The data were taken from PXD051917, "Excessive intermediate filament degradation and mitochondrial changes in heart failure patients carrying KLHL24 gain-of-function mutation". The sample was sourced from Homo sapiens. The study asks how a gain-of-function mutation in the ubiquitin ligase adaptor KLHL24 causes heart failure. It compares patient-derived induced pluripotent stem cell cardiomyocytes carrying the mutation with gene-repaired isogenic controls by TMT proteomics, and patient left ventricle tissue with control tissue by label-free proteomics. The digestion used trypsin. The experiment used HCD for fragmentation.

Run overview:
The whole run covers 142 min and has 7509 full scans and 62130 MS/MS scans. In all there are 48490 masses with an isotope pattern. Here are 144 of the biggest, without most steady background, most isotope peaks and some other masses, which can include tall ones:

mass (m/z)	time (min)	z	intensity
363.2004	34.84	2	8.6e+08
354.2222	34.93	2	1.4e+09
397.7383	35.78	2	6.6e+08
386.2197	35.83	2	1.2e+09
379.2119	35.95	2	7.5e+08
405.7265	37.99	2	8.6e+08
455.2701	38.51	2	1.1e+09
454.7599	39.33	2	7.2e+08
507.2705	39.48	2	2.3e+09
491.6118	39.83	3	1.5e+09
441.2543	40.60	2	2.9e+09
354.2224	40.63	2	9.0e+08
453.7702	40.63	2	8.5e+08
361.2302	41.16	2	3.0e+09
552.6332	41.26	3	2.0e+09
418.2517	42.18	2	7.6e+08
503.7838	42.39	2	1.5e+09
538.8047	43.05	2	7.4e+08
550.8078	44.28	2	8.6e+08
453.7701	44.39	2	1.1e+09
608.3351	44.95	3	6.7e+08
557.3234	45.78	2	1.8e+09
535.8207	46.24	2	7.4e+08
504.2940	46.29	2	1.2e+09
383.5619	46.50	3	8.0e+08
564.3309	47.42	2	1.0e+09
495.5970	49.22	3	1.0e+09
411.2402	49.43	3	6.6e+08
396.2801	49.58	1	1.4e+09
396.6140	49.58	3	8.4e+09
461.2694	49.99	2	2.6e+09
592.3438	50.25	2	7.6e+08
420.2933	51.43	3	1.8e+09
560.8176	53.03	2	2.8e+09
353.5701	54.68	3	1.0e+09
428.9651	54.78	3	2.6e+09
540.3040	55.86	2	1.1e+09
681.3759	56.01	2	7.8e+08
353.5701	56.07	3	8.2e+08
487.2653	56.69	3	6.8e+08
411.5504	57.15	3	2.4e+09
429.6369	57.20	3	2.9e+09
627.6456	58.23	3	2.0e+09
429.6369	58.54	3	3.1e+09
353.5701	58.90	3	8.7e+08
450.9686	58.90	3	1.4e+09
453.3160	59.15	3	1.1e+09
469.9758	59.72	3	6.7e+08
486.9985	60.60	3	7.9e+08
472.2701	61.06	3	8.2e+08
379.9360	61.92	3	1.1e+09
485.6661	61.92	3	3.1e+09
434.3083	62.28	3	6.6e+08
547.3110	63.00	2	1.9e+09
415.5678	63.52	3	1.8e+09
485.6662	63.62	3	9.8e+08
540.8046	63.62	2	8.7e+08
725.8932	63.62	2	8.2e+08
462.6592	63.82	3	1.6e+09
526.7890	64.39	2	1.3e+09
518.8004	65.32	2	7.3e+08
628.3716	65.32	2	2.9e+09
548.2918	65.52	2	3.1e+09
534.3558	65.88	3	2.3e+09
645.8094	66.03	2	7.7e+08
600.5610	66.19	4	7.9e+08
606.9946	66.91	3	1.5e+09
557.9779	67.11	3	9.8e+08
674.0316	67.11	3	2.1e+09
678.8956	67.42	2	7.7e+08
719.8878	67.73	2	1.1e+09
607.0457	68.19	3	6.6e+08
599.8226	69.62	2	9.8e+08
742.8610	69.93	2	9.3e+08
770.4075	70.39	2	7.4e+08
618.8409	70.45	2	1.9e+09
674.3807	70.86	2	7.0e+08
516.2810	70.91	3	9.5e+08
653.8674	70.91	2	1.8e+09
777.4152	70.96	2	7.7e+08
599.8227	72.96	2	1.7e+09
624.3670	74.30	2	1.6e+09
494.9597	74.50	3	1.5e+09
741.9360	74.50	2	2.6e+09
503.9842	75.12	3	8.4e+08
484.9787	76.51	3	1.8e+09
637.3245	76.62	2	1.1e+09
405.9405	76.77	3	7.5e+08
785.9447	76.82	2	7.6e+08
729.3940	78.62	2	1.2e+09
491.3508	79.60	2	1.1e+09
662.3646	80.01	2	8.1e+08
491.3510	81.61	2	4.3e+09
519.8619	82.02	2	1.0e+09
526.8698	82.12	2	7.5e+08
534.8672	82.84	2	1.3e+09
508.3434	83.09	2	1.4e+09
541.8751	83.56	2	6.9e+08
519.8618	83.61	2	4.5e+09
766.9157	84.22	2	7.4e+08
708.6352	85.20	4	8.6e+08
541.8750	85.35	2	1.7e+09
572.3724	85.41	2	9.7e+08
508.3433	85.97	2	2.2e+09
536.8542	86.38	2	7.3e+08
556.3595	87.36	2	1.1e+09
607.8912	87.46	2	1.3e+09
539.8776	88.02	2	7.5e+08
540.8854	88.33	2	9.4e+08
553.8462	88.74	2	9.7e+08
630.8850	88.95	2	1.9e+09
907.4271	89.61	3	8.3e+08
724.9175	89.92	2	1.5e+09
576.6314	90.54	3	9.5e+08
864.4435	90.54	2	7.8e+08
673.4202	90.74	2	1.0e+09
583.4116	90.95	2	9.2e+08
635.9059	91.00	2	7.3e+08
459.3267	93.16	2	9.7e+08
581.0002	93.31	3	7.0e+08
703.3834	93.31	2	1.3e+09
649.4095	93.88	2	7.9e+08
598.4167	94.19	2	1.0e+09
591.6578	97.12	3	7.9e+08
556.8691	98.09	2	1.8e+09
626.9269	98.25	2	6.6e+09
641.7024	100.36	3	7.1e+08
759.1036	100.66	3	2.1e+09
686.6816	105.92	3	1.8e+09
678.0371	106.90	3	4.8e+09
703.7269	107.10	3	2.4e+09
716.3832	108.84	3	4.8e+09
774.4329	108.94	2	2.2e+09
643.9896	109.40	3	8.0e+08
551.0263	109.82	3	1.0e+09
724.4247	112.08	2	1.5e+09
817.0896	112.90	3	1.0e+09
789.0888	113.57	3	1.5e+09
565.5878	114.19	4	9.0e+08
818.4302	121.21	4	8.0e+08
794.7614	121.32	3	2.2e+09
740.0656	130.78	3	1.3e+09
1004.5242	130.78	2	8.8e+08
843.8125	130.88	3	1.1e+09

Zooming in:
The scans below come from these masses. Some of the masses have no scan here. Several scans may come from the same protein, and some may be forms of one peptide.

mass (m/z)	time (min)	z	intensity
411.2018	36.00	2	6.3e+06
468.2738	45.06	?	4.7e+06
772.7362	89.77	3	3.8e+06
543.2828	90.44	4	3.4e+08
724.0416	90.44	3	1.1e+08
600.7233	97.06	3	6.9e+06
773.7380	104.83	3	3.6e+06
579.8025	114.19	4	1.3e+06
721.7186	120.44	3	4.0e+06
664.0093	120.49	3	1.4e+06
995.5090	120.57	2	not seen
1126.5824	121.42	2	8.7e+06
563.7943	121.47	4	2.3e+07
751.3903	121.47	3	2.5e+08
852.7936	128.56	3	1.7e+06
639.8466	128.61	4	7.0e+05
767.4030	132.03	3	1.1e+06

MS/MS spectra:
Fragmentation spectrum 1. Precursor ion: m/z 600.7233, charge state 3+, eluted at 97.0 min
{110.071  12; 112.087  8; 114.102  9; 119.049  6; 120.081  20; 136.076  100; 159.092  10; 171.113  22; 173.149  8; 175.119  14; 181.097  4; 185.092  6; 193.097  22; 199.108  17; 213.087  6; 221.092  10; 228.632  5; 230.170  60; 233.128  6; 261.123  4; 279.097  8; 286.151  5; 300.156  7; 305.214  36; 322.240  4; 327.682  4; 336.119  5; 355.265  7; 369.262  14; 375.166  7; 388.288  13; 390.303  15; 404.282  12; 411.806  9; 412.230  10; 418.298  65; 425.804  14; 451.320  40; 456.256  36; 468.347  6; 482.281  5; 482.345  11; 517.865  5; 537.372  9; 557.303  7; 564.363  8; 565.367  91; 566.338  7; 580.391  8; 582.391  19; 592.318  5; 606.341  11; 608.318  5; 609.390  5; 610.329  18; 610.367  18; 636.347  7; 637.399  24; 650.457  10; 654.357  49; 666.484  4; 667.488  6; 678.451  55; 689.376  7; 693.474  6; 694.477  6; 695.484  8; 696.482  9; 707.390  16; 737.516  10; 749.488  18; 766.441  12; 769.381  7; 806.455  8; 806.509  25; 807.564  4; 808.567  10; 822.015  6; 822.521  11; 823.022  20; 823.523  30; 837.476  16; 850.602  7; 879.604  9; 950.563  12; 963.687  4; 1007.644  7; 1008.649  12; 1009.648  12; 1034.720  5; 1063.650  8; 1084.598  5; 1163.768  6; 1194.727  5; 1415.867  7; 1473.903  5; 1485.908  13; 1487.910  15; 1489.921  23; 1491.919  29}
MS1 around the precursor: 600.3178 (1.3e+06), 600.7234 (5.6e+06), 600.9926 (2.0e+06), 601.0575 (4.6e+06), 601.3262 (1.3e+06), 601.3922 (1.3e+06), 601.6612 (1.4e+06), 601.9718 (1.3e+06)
Annotated peaks: 451.32 (y(1)), 637.40 (y(2)), 766.44 (y(3)), 837.48 (y(4)), 950.56 (y(5)), 1063.65 (y(6)), 737.52 (b(1)), 369.26 (b(1)^2+), 850.60 (b(2)), 425.80 (b(2)^2+), 963.69 (b(3)), 482.35 (b(3)^2+), 1034.72 (b(4)), 517.87 (b(4)^2+), 1163.77 (b(5)), 582.39 (b(5)^2+), 159.09 (immonium W), 305.21 (intact tag)
Possible peptides:
#1 (+304.21)-K(+304.21)ILAEWK(+304.21) (0.80)

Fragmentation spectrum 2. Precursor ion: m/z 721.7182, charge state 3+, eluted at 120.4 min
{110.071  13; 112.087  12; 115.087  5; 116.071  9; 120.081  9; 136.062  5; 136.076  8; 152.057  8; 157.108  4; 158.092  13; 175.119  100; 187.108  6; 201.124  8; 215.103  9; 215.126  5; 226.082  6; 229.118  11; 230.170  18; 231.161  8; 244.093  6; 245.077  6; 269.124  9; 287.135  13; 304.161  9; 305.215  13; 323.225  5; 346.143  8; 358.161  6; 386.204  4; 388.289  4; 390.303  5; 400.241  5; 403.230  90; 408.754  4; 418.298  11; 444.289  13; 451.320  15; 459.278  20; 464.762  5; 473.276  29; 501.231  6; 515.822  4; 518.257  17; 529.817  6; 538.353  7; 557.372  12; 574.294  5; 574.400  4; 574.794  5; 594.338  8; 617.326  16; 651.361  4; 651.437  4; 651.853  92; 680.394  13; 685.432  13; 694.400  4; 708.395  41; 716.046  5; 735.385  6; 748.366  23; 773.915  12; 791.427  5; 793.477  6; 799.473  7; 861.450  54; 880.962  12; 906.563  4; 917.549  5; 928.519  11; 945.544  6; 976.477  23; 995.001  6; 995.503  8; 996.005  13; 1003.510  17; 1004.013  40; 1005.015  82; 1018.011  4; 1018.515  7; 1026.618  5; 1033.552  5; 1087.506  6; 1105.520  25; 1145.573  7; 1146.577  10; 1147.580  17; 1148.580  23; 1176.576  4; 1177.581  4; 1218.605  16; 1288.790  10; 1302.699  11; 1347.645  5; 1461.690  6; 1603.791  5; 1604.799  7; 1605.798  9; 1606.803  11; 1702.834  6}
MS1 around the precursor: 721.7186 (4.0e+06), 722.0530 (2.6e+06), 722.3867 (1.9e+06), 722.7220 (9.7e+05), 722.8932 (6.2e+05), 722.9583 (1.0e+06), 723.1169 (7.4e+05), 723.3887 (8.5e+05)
Annotated peaks: 175.12 (y(1)), 304.16 (y(2)), 403.23 (y(3)), 518.26 (y(4)), 617.33 (y(5)), 748.37 (y(6)), 861.45 (y(7)), 976.48 (y(8)), 1105.52 (y(9)), 1218.61 (y(10)), 1347.65 (y(11)), 1461.69 (y(12)), 1702.83 (y(14)), 231.16 (b(1)^2+), 574.40 (b(2)), 408.75 (b(4)^2+), 945.54 (b(5)), 473.28 (b(5)^2+), 529.82 (b(6)^2+), 594.34 (b(7)^2+), 1302.70 (b(8)), 651.85 (b(8)^2+), 708.40 (b(9)^2+), 773.92 (b(10)^2+), 880.96 (b(12)^2+), 157.11 (y(1)-H2O), 158.09 (y(1)-NH3), 287.14 (y(2)-NH3), 386.20 (y(3)-NH3), 501.23 (y(4)-NH3), 1087.51 (y(9)-H2O), 557.37 (b(2)-NH3), 685.43 (b(3)-NH3), 799.47 (b(4)-NH3), 400.24 (b(4)-NH3^2+), 928.52 (b(5)-NH3), 464.76 (b(5)-NH3^2+), 917.55 (a(5)), 716.05 (prec-NH3^3+), 187.11 (internal-VD-CO), 201.12 (internal-DL-CO), 215.10 (internal-VD), 226.08 (internal-NE-H2O), 229.12 (internal-DL), 244.09 (internal-NE), 245.08 (internal-ED), 346.14 (internal-MVD), 358.16 (internal-IED), 112.09 (immonium R-NH3), 305.22 (intact tag)
Possible peptides:
#1 (+304.21)-RLQNEIEDLMVDVER (0.99)

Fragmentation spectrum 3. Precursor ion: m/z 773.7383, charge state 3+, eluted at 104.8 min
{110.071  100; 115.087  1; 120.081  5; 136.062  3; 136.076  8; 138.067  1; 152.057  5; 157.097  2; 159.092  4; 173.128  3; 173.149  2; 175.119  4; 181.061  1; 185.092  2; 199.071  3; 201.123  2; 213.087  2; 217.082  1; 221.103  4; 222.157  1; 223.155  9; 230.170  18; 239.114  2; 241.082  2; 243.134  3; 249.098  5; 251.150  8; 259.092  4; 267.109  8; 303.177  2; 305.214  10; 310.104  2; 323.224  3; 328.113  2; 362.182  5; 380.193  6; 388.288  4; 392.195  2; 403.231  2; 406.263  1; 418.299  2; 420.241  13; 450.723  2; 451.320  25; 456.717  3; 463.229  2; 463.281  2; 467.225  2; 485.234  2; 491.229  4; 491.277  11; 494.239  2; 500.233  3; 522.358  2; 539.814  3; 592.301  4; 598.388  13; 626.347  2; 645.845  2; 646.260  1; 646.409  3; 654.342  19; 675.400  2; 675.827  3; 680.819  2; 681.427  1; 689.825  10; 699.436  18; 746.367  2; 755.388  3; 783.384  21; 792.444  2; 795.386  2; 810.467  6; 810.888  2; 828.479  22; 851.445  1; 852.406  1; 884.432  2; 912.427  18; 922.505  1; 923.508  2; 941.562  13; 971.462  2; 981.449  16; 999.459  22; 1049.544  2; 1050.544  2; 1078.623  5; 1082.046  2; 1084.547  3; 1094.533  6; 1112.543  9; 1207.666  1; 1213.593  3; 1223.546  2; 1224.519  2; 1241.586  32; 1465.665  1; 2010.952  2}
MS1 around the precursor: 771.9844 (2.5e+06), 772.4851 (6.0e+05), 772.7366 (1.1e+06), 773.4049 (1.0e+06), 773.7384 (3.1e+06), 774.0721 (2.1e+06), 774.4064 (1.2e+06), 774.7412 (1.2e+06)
Annotated peaks: 451.32 (y(1)), 598.39 (y(2)), 699.44 (y(3)), 828.48 (y(4)), 941.56 (y(5)), 1078.62 (y(6)), 539.81 (y(6)^2+), 1207.67 (y(7)), 420.24 (b(1)), 491.28 (b(2)), 654.34 (b(3)), 783.38 (b(4)), 912.43 (b(5)), 999.46 (b(6)), 1112.54 (b(7)), 1241.59 (b(8)), 689.83 (b(9)^2+), 746.37 (b(10)^2+), 810.89 (b(11)^2+), 681.43 (y(3)-H2O), 810.47 (y(4)-H2O), 981.45 (b(6)-H2O), 1094.53 (b(7)-H2O), 680.82 (b(9)-H2O^2+), 852.41 (b(12)-H2O^2+), 463.28 (a(2)), 626.35 (a(3)), 755.39 (a(4)), 884.43 (a(5)), 971.46 (a(6)), 1084.55 (a(7)), 1213.59 (a(8)), 173.13 (internal-SL-CO), 199.07 (internal-ES-H2O), 201.12 (internal-SL), 217.08 (internal-ES), 223.16 (internal-HL-CO), 239.11 (internal-EH-CO), 241.08 (internal-EE-H2O), 243.13 (internal-LE), 249.10 (internal-EH-H2O), 251.15 (internal-HL), 259.09 (internal-EE), 267.11 (internal-EH), 362.18 (internal-LEH-H2O), 380.19 (internal-LEH), 467.23 (internal-SLEH), 110.07 (immonium H), 120.08 (immonium F), 136.08 (immonium Y), 305.21 (intact tag)
Possible peptides:
#1 (+304.21)-N(+0.98)AYEESLEHLETFK(+304.21) (0.99)

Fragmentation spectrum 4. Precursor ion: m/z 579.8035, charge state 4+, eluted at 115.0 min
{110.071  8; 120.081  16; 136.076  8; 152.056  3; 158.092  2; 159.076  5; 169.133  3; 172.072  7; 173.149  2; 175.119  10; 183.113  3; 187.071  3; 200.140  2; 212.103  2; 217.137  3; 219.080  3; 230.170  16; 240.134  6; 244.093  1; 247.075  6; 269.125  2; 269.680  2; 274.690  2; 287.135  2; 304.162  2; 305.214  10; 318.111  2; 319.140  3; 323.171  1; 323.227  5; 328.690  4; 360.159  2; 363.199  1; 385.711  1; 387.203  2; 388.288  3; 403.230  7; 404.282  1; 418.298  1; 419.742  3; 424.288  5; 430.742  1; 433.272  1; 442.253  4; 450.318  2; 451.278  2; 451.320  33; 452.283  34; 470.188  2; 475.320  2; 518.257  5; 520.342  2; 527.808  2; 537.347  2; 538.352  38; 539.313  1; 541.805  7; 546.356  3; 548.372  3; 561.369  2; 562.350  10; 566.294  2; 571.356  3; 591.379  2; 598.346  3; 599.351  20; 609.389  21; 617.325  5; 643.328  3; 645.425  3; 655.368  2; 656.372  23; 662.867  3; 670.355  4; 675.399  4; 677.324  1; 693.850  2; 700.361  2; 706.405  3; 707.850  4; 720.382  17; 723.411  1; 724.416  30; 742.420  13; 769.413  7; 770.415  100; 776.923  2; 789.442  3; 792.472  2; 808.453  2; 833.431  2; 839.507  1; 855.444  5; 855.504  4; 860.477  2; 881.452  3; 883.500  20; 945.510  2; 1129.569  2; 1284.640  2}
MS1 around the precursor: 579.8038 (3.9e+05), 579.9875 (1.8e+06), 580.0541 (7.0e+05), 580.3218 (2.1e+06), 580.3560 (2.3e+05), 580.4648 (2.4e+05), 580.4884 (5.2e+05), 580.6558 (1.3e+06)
Against scan 2, the neutral mass is about 153.05 Da heavier. Recurring here: that scan's y(1), y(2), y(3), y(4) and y(5).
Annotated peaks: 175.12 (y(1)), 304.16 (y(2)), 403.23 (y(3)), 518.26 (y(4)), 617.33 (y(5)), 541.81 (b(6)^2+), 598.35 (b(7)^2+), 662.87 (b(8)^2+), 720.38 (b(9)^2+), 776.92 (b(10)^2+), 158.09 (y(1)-NH3), 287.14 (y(2)-NH3), 700.36 (y(6)-CH4SO), 110.07 (immonium H), 305.21 (intact tag)
Possible peptides:
#1 (+304.21)-HRLQNEIEDLM(+15.99)VDVER (0.90)
Another precursor seems to contribute: (+304.21)-FFGNLMDASK(+304.21) (3+), giving 451.32 (y(1)), 538.35 (y(2)), 599.35 (b(2)), 609.39 (y(3)), 656.37 (b(3)), 724.42 (y(4)), 770.42 (b(4)), 883.50 (b(5)), 1129.57 (b(7))

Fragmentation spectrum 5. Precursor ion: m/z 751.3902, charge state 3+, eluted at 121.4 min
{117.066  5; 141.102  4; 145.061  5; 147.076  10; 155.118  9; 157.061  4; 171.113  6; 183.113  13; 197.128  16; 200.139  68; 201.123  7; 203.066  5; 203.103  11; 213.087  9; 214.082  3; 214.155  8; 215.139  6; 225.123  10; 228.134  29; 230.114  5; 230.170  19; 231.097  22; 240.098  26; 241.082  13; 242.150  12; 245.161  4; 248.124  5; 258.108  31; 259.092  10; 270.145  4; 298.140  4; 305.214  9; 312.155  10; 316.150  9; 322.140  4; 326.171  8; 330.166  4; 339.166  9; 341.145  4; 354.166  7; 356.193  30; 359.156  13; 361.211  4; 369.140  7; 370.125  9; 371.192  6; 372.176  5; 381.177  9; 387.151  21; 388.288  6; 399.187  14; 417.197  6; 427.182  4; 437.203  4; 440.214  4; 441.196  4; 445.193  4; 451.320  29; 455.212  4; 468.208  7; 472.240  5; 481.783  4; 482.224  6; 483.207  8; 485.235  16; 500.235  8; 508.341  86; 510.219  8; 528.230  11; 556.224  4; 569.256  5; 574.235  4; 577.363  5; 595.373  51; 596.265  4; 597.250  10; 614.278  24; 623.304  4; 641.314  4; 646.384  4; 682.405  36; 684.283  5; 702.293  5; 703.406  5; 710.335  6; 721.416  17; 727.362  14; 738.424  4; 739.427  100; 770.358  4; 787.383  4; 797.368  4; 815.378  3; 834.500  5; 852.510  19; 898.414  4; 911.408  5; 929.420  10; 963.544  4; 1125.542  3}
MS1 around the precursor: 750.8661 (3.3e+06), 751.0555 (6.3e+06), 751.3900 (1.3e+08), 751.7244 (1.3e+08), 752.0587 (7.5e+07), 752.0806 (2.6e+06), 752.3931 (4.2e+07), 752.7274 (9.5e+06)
Annotated peaks: 451.32 (y(1)), 508.34 (y(2)), 595.37 (y(3)), 682.41 (y(4)), 739.43 (y(5)), 852.51 (y(6)), 228.13 (b(2)), 356.19 (b(3)), 485.24 (b(4)), 614.28 (b(5)), 727.36 (b(6)), 929.42 (b(8)), 577.36 (y(3)-H2O), 721.42 (y(5)-H2O), 361.21 (y(5)-H2O^2+), 834.50 (y(6)-H2O), 963.54 (y(7)-NH3), 481.78 (y(7)-H2O^2+), 339.17 (b(3)-NH3), 468.21 (b(4)-NH3), 596.27 (b(5)-H2O), 597.25 (b(5)-NH3), 710.34 (b(6)-NH3), 797.37 (b(7)-NH3), 911.41 (b(8)-H2O), 1125.54 (b(10)-H2O), 200.14 (a(2)), 117.07 (internal-GS-CO), 145.06 (internal-GS), 171.11 (internal-LG), 183.11 (internal-IS-H2O), 197.13 (internal-LT-H2O), 201.12 (internal-IS), 203.07 (internal-SD), 203.10 (internal-TE-CO), 213.09 (internal-TE-H2O), 214.16 (internal-LQ-CO), 215.14 (internal-LT), 230.11 (internal-QE-CO), 231.10 (internal-TE), 240.10 (internal-QE-H2O), 241.08 (internal-EE-H2O), 242.15 (internal-LQ), 258.11 (internal-QE), 259.09 (internal-EE), 298.14 (internal-ISD-H2O), 312.16 (internal-EIS-H2O), 316.15 (internal-ISD), 330.17 (internal-EIS), 341.15 (internal-TEQ-H2O), 354.17 (internal-EEI-H2O), 359.16 (internal-TEQ), 369.14 (internal-QEE-H2O), 371.19 (internal-LQE), 372.18 (internal-EEI), 387.15 (internal-QEE), 417.20 (internal-SDLT), 445.19 (internal-EISD), 472.24 (internal-LTEQ), 500.24 (internal-LQEE), 305.21 (intact tag)
Possible peptides:
#1 NLQEEISDLTEQLGSSGK(+304.21) (0.99)

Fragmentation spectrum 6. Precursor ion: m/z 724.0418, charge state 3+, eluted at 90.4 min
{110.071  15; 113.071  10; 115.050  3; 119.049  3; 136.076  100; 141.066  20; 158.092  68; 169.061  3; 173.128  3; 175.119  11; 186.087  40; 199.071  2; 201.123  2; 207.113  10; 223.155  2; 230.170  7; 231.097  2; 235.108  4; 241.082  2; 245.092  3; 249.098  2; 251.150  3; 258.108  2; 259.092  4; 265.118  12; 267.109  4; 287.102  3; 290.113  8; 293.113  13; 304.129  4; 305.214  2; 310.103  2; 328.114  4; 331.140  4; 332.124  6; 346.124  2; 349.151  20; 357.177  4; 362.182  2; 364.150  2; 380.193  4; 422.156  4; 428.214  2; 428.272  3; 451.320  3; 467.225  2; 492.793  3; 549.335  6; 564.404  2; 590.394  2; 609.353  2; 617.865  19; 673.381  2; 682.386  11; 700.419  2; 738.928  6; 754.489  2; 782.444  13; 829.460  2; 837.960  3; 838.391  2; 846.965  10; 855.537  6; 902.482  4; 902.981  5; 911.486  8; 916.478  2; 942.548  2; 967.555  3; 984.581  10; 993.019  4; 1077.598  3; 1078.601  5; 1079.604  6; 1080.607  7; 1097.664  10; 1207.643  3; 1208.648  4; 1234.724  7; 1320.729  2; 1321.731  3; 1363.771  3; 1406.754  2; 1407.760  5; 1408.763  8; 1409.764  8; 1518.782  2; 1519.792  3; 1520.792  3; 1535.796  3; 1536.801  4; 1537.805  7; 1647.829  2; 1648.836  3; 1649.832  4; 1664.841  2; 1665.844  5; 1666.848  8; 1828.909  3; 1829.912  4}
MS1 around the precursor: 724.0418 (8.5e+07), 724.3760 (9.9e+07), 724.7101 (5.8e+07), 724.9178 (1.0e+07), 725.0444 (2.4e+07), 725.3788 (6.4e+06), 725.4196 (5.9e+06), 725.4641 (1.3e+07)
Annotated peaks: 175.12 (y(1)), 754.49 (y(3)), 855.54 (y(4)), 428.27 (y(4)^2+), 984.58 (y(5)), 492.79 (y(5)^2+), 1097.66 (y(6)), 549.34 (y(6)^2+), 1234.72 (y(7)), 617.87 (y(7)^2+), 1363.77 (y(8)), 682.39 (y(8)^2+), 738.93 (y(9)^2+), 782.44 (y(10)^2+), 846.97 (y(11)^2+), 911.49 (y(12)^2+), 993.02 (y(13)^2+), 186.09 (b(2)), 349.15 (b(3)), 590.39 (y(2)-NH3), 967.56 (y(5)-NH3), 609.35 (y(7)-NH3^2+), 673.38 (y(8)-H2O^2+), 837.96 (y(11)-H2O^2+), 902.48 (y(12)-H2O^2+), 902.98 (y(12)-NH3^2+), 169.06 (b(2)-NH3), 331.14 (b(3)-H2O), 332.12 (b(3)-NH3), 158.09 (a(2)), 173.13 (internal-SL-CO), 201.12 (internal-SL), 207.11 (internal-AY-CO), 223.16 (internal-HL-CO), 231.10 (internal-ET), 235.11 (internal-AY), 241.08 (internal-EE-H2O), 249.10 (internal-EH-H2O), 251.15 (internal-HL), 259.09 (internal-EE), 265.12 (internal-YE-CO), 267.11 (internal-EH), 293.11 (internal-YE), 328.11 (internal-EES-H2O), 346.12 (internal-EES), 362.18 (internal-LEH-H2O), 364.15 (internal-AYE), 380.19 (internal-LEH), 422.16 (internal-YEE), 467.23 (internal-SLEH), 110.07 (immonium H), 136.08 (immonium Y), 305.21 (intact tag)
Possible peptides:
#1 NAYEESLEHLETFK(+304.21)R (0.99)

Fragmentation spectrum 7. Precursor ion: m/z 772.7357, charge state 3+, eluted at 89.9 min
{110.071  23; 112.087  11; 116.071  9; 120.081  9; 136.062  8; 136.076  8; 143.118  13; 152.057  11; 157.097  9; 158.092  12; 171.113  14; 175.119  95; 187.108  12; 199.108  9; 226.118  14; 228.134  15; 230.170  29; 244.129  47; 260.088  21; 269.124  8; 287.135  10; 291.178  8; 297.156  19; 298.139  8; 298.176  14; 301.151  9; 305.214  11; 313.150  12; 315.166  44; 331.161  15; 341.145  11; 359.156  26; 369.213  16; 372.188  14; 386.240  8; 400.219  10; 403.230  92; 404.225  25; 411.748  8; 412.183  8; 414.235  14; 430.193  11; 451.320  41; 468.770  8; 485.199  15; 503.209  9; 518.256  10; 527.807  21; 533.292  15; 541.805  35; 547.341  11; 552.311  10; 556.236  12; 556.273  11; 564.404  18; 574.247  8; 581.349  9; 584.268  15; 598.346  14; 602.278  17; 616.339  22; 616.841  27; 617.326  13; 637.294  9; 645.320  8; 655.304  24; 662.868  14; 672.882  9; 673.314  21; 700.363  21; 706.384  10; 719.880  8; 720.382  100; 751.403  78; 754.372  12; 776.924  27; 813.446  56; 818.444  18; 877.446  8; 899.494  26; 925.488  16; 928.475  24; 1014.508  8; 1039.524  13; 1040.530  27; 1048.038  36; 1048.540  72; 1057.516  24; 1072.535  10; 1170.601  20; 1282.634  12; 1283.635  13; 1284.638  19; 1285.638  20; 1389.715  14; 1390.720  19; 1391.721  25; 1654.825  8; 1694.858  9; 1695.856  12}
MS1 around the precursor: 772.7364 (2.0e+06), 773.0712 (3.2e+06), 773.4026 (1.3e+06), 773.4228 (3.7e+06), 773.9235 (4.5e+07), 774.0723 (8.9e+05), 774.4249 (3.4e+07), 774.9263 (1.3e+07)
Same neutral mass as scan 4, in a different charge state, but 25 min earlier. Shared peaks include scan 4's b(7)^2+, b(8)^2+, b(9)^2+, b(10)^2+, y(1), y(3), y(4) and y(5).
Annotated peaks: 175.12 (y(1)), 403.23 (y(3)), 518.26 (y(4)), 617.33 (y(5)), 877.45 (y(7)), 541.81 (b(6)^2+), 598.35 (b(7)^2+), 662.87 (b(8)^2+), 720.38 (b(9)^2+), 776.92 (b(10)^2+), 158.09 (y(1)-NH3), 287.14 (y(2)-NH3), 700.36 (y(6)-CH4SO), 813.45 (y(7)-CH4SO), 928.48 (y(8)-CH4SO), 1057.52 (y(9)-CH4SO), 1170.60 (y(10)-CH4SO), 673.31 (y(11)-H2O^2+), 1654.83 (y(14)-CH4SO), 581.35 (b(2)-NH3), 291.18 (b(2)-NH3^2+), 411.75 (b(4)-NH3^2+), 468.77 (b(5)-NH3^2+), 533.29 (b(6)-NH3^2+), 751.40 (prec-CH4SO^3+), 110.07 (immonium H), 112.09 (immonium R-NH3), 305.21 (intact tag)
Possible peptides:
#1 (+304.21)-HRLQNEIEDLM(+15.99)VDVER (0.99)

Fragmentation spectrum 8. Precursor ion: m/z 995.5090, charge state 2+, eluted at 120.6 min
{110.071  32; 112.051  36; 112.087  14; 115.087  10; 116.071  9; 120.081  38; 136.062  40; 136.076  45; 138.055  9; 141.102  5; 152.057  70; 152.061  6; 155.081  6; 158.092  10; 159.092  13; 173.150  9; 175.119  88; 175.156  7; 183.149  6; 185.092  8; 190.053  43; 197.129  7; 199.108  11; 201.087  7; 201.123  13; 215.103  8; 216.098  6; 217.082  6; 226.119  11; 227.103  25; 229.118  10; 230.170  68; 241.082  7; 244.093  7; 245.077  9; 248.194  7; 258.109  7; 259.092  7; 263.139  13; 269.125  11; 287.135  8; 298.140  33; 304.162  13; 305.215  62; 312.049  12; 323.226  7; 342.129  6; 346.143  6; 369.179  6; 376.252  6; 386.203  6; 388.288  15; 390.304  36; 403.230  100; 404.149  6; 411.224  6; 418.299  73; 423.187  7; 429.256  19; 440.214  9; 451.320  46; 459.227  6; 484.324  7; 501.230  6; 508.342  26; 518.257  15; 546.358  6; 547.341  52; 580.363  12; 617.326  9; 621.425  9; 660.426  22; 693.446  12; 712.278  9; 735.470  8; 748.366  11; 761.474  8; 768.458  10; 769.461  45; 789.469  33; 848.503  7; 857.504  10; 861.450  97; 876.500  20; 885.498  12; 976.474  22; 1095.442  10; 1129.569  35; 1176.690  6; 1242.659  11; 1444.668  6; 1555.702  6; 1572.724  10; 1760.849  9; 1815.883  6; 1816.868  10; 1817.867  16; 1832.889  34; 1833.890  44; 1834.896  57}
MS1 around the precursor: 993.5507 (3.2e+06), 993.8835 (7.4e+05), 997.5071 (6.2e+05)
Against scan 2, the neutral mass is about 173.13 Da lighter. Shared peaks include that scan's y(1), y(2), y(3), y(4), y(5), y(6), y(7) and y(8). Shifted by that mass: scan 2's b(8) to 1129.57 (b(7) here).
Annotated peaks: 175.12 (y(1)), 304.16 (y(2)), 403.23 (y(3)), 518.26 (y(4)), 617.33 (y(5)), 748.37 (y(6)), 861.45 (y(7)), 976.47 (y(8)), 1444.67 (y(12)), 1572.72 (y(13)), 418.30 (b(1)), 546.36 (b(2)), 885.50 (b(5)), 1129.57 (b(7)), 1242.66 (b(8)), 158.09 (y(1)-NH3), 287.14 (y(2)-NH3), 386.20 (y(3)-NH3), 501.23 (y(4)-NH3), 1555.70 (y(13)-NH3), 390.30 (a(1)), 857.50 (a(5)), 346.14 (internal-MVD), 459.23 (internal-DLMV), 112.09 (immonium R-NH3), 305.22 (intact tag)
Possible peptides:
#1 (+304.21)-LQN(-17.03)EIEDLMVDVER (0.70)

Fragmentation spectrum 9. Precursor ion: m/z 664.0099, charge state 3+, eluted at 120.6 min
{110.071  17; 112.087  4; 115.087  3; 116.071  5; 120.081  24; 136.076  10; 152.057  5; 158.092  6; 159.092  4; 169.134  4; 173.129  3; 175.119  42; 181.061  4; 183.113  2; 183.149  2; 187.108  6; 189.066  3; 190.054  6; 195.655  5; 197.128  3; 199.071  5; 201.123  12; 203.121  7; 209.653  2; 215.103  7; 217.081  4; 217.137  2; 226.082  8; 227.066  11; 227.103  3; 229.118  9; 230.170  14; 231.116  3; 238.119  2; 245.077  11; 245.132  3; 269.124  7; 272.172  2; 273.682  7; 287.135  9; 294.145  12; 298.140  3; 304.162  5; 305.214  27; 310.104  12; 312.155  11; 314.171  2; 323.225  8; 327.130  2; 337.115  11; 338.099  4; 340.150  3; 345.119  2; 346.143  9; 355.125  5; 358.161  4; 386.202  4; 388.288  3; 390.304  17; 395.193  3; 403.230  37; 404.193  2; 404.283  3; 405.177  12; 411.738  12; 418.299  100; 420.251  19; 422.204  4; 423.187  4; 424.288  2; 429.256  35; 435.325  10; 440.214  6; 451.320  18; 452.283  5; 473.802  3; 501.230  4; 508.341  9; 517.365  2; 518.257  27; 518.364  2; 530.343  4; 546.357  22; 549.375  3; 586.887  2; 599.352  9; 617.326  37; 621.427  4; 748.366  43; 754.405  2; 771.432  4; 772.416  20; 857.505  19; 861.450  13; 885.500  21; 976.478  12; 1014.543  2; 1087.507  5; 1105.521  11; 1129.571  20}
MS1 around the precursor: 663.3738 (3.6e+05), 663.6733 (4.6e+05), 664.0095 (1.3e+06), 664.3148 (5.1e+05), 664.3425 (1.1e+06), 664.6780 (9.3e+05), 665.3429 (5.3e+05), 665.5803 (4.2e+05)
Against scan 2, the neutral mass is about 173.12 Da lighter. Shared peaks include that scan's y(2), y(3), y(4), y(5), y(6), y(7), y(8) and y(9). Moved by the same mass: scan 2's b(5) to 772.42 (b(4) here), b(8) to 1129.57 (b(7) here).
Annotated peaks: 175.12 (y(1)), 304.16 (y(2)), 403.23 (y(3)), 518.26 (y(4)), 617.33 (y(5)), 748.37 (y(6)), 861.45 (y(7)), 976.48 (y(8)), 1105.52 (y(9)), 418.30 (b(1)), 546.36 (b(2)), 772.42 (b(4)), 885.50 (b(5)), 1014.54 (b(6)), 1129.57 (b(7)), 158.09 (y(1)-NH3), 287.14 (y(2)-NH3), 386.20 (y(3)-NH3), 501.23 (y(4)-NH3), 1087.51 (y(9)-H2O), 754.41 (b(4)-H2O), 390.30 (a(1)), 518.36 (a(2)), 857.51 (a(5)), 187.11 (internal-VD-CO), 199.07 (internal-N(-17.03)E-CO), 201.12 (internal-DL-CO), 203.12 (internal-MV-CO), 215.10 (internal-VD), 217.08 (internal-ED-CO), 217.14 (internal-LM-CO), 226.08 (internal-QN(-17.03)), 227.07 (internal-N(-17.03)E), 229.12 (internal-DL), 231.12 (internal-MV), 245.08 (internal-ED), 245.13 (internal-LM), 314.17 (internal-VDV), 337.12 (internal-QN(-17.03)E-H2O), 340.15 (internal-N(-17.03)EI), 346.14 (internal-MVD), 355.13 (internal-QN(-17.03)E), 358.16 (internal-IED), 112.09 (immonium R-NH3), 305.21 (intact tag)
Possible peptides:
#1 (+304.21)-LQN(-17.03)EIEDLMVDVER (0.75)

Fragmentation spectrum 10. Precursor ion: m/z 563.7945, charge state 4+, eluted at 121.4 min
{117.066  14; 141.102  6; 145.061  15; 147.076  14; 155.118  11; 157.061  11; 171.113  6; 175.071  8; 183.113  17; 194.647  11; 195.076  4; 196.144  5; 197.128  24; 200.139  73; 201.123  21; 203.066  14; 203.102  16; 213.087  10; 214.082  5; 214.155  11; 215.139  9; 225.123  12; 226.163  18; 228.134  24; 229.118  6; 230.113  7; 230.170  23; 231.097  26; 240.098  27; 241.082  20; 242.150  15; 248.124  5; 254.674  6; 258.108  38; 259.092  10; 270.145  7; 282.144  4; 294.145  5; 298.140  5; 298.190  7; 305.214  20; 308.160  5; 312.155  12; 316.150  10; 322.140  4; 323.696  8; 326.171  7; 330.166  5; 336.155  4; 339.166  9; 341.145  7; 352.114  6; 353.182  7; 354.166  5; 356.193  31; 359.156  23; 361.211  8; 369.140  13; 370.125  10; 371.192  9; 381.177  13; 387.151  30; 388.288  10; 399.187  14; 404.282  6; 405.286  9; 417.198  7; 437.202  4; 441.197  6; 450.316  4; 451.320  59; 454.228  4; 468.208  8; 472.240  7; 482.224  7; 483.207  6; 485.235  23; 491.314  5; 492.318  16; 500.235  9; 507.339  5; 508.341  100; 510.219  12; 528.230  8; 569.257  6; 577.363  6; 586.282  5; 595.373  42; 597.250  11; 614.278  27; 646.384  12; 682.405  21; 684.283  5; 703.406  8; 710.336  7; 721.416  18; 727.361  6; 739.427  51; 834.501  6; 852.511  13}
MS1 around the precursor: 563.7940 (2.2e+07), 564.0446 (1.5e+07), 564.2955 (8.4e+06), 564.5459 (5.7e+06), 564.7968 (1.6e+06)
The same neutral mass as scan 5, in a different charge state and at about the same time. The peaks in common include scan 5's b(5), b(6), y(1), y(2), y(3), y(4), y(5) and y(6).
Annotated peaks: 451.32 (y(1)), 226.16 (y(1)^2+), 508.34 (y(2)), 254.67 (y(2)^2+), 595.37 (y(3)), 298.19 (y(3)^2+), 682.41 (y(4)), 739.43 (y(5)), 852.51 (y(6)), 228.13 (b(2)), 356.19 (b(3)), 485.24 (b(4)), 614.28 (b(5)), 727.36 (b(6)), 491.31 (y(2)-NH3), 577.36 (y(3)-H2O), 721.42 (y(5)-H2O), 361.21 (y(5)-H2O^2+), 834.50 (y(6)-H2O), 339.17 (b(3)-NH3), 468.21 (b(4)-NH3), 597.25 (b(5)-NH3), 710.34 (b(6)-NH3), 200.14 (a(2)), 586.28 (a(5)), 117.07 (internal-GS-CO), 145.06 (internal-GS), 147.08 (internal-SS-CO), 157.06 (internal-SS-H2O), 171.11 (internal-LG), 175.07 (internal-SS), 183.11 (internal-IS-H2O), 197.13 (internal-LT-H2O), 201.12 (internal-IS), 203.07 (internal-SD), 203.10 (internal-TE-CO), 213.09 (internal-TE-H2O), 214.16 (internal-LQ-CO), 215.14 (internal-LT), 229.12 (internal-DL), 230.11 (internal-QE-CO), 231.10 (internal-TE), 240.10 (internal-QE-H2O), 241.08 (internal-EE-H2O), 242.15 (internal-LQ), 258.11 (internal-QE), 259.09 (internal-EE), 298.14 (internal-ISD-H2O), 312.16 (internal-EIS-H2O), 316.15 (internal-ISD), 330.17 (internal-EIS), 341.15 (internal-TEQ-H2O), 353.18 (internal-LQE-H2O), 359.16 (internal-TEQ), 369.14 (internal-QEE-H2O), 371.19 (internal-LQE), 387.15 (internal-QEE), 417.20 (internal-SDLT), 472.24 (internal-LTEQ), 500.24 (internal-LQEE), 305.21 (intact tag)
Possible peptides:
#1 NLQEEISDLTEQLGSSGK(+304.21) (0.99)

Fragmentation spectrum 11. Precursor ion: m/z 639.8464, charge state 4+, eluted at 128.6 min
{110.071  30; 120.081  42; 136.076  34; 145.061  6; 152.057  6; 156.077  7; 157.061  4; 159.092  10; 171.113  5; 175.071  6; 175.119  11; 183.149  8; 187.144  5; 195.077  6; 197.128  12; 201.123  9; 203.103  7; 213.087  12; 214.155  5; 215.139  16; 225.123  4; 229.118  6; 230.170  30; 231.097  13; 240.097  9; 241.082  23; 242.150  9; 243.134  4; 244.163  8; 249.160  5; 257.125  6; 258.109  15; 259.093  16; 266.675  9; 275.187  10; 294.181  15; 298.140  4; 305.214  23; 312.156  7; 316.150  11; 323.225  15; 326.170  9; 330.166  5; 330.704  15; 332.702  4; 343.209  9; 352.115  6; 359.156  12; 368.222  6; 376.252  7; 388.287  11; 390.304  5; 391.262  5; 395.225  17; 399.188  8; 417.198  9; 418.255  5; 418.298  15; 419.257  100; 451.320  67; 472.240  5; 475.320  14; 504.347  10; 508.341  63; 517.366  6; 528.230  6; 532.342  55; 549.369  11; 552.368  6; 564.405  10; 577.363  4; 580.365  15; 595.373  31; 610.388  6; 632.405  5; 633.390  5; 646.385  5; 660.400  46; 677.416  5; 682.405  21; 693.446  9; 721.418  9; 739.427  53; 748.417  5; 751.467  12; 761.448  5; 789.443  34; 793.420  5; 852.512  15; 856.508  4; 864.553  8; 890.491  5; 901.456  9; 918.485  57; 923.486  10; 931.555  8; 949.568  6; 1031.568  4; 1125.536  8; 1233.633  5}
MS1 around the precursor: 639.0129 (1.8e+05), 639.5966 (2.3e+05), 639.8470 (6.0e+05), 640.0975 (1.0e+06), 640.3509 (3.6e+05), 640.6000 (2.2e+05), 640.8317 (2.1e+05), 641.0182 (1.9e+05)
Relative to scan 10, the neutral mass is about 304.21 Da heavier. Shared peaks include scan 10's y(1), y(2), y(3), y(4), y(5) and y(6). Shifted by that mass: scan 10's b(2) to 532.34, b(3) to 660.40, b(4) to 789.44, b(5) to 918.49, b(6) to 1031.57.
Annotated peaks: 451.32 (y(1)), 508.34 (y(2)), 595.37 (y(3)), 682.41 (y(4)), 739.43 (y(5)), 852.51 (y(6)), 419.26 (b(1)), 532.34 (b(2)), 660.40 (b(3)), 789.44 (b(4)), 918.49 (b(5)), 1031.57 (b(6)), 1233.63 (b(8)), 577.36 (y(3)-H2O), 332.70 (y(4)-H2O^2+), 721.42 (y(5)-H2O), 901.46 (b(5)-NH3), 391.26 (a(1)), 504.35 (a(2)), 632.41 (a(3)), 761.45 (a(4)), 890.49 (a(5)), 145.06 (internal-GS), 157.06 (internal-SS-H2O), 171.11 (internal-LG), 175.07 (internal-SS), 187.14 (internal-LT-CO), 197.13 (internal-LT-H2O), 201.12 (internal-IS), 203.10 (internal-TE-CO), 213.09 (internal-TE-H2O), 214.16 (internal-LQ-CO), 215.14 (internal-LT), 225.12 (internal-EI-H2O), 229.12 (internal-DL), 231.10 (internal-TE), 240.10 (internal-QE-H2O), 241.08 (internal-EE-H2O), 242.15 (internal-LQ), 243.13 (internal-EI), 258.11 (internal-QE), 259.09 (internal-EE), 298.14 (internal-ISD-H2O), 312.16 (internal-EIS-H2O), 316.15 (internal-ISD), 330.17 (internal-EIS), 359.16 (internal-TEQ), 417.20 (internal-SDLT), 472.24 (internal-LTEQ), 305.21 (intact tag)
Possible peptides:
#1 (+304.21)-NLQEEISDLTEQLGSSGK(+304.21) (0.99)

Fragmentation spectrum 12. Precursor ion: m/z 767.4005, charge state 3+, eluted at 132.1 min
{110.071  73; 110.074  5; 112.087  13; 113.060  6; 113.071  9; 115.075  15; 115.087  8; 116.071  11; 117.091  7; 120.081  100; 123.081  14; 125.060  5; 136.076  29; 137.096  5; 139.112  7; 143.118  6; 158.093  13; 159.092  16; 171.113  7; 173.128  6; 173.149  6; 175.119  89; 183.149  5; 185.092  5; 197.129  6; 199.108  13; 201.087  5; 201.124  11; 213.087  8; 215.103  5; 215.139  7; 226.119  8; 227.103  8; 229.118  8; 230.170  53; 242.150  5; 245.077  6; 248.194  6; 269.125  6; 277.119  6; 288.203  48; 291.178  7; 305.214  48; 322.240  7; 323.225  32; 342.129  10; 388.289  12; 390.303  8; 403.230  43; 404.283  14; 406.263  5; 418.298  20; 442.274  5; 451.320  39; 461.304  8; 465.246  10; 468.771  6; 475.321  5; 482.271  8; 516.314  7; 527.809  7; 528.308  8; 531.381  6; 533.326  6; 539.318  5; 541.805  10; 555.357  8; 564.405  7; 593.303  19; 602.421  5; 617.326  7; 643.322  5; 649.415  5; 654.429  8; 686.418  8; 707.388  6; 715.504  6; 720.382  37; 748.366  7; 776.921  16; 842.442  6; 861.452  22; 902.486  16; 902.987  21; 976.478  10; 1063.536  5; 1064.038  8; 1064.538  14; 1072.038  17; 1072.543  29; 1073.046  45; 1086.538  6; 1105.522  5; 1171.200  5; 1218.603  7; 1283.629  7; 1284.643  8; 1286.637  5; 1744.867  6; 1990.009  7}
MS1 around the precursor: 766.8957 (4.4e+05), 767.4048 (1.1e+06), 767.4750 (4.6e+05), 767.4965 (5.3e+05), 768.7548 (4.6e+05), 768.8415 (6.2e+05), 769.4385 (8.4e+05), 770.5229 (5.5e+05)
Relative to scan 4, this peptide measures about 16.01 Da lighter. Recurring here: that scan's b(6)^2+, b(9)^2+, b(10)^2+, y(1), y(3) and y(5).
Annotated peaks: 175.12 (y(1)), 403.23 (y(3)), 617.33 (y(5)), 748.37 (y(6)), 861.45 (y(7)), 976.48 (y(8)), 1105.52 (y(9)), 1218.60 (y(10)), 442.27 (b(1)), 541.81 (b(6)^2+), 720.38 (b(9)^2+), 776.92 (b(10)^2+), 842.44 (b(11)^2+), 158.09 (y(1)-NH3), 291.18 (b(2)-NH3^2+), 468.77 (b(5)-NH3^2+), 110.07 (immonium H), 112.09 (immonium R-NH3), 305.21 (intact tag)
Possible peptides:
#1 (+304.21)-HRLQNEIEDLMVDVER (0.90)

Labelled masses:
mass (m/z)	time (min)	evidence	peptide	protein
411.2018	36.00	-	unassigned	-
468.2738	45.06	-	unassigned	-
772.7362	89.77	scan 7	(+304.21)-HRLQNEIEDLM(+15.99)VDVER	MYH7 (or a close relative)
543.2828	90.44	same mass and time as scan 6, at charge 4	NAYEESLEHLETFK(+304.21)R	MYH7 (or a close relative)
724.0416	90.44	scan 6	NAYEESLEHLETFK(+304.21)R	MYH7 (or a close relative)
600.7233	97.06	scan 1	(+304.21)-K(+304.21)ILAEWK(+304.21) (uncertain)	MYH7 (or a close relative), if the peptide is right
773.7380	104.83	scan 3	(+304.21)-N(+0.98)AYEESLEHLETFK(+304.21)	MYH7 (or a close relative)
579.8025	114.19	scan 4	(+304.21)-HRLQNEIEDLM(+15.99)VDVER	MYH7 (or a close relative)
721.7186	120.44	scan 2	(+304.21)-RLQNEIEDLMVDVER	MYH7 (or a close relative)
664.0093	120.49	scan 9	(+304.21)-LQN(-17.03)EIEDLMVDVER (uncertain)	MYH7 (or a close relative), if the peptide is right
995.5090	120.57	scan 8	(+304.21)-LQN(-17.03)EIEDLMVDVER (uncertain)	MYH7 (or a close relative), if the peptide is right
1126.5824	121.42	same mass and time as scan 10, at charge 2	NLQEEISDLTEQLGSSGK(+304.21)	MYH7
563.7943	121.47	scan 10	NLQEEISDLTEQLGSSGK(+304.21)	MYH7
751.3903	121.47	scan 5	NLQEEISDLTEQLGSSGK(+304.21)	MYH7
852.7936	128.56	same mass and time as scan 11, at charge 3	(+304.21)-NLQEEISDLTEQLGSSGK(+304.21)	MYH7
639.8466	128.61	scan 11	(+304.21)-NLQEEISDLTEQLGSSGK(+304.21)	MYH7
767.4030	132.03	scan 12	(+304.21)-HRLQNEIEDLMVDVER	MYH7 (or a close relative)

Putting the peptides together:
- Scans 2, 3, 4, 5, 6, 7, 10, 11 and 12: 5 peptides of Myosin-7 (MYH7, P12883). These scans cover residues 1419-1434, 1486-1500 and 1504-1521 of its 1935 residues. 4 of the peptides could also come from a close relative. Scans 1, 8 and 9 may belong here too.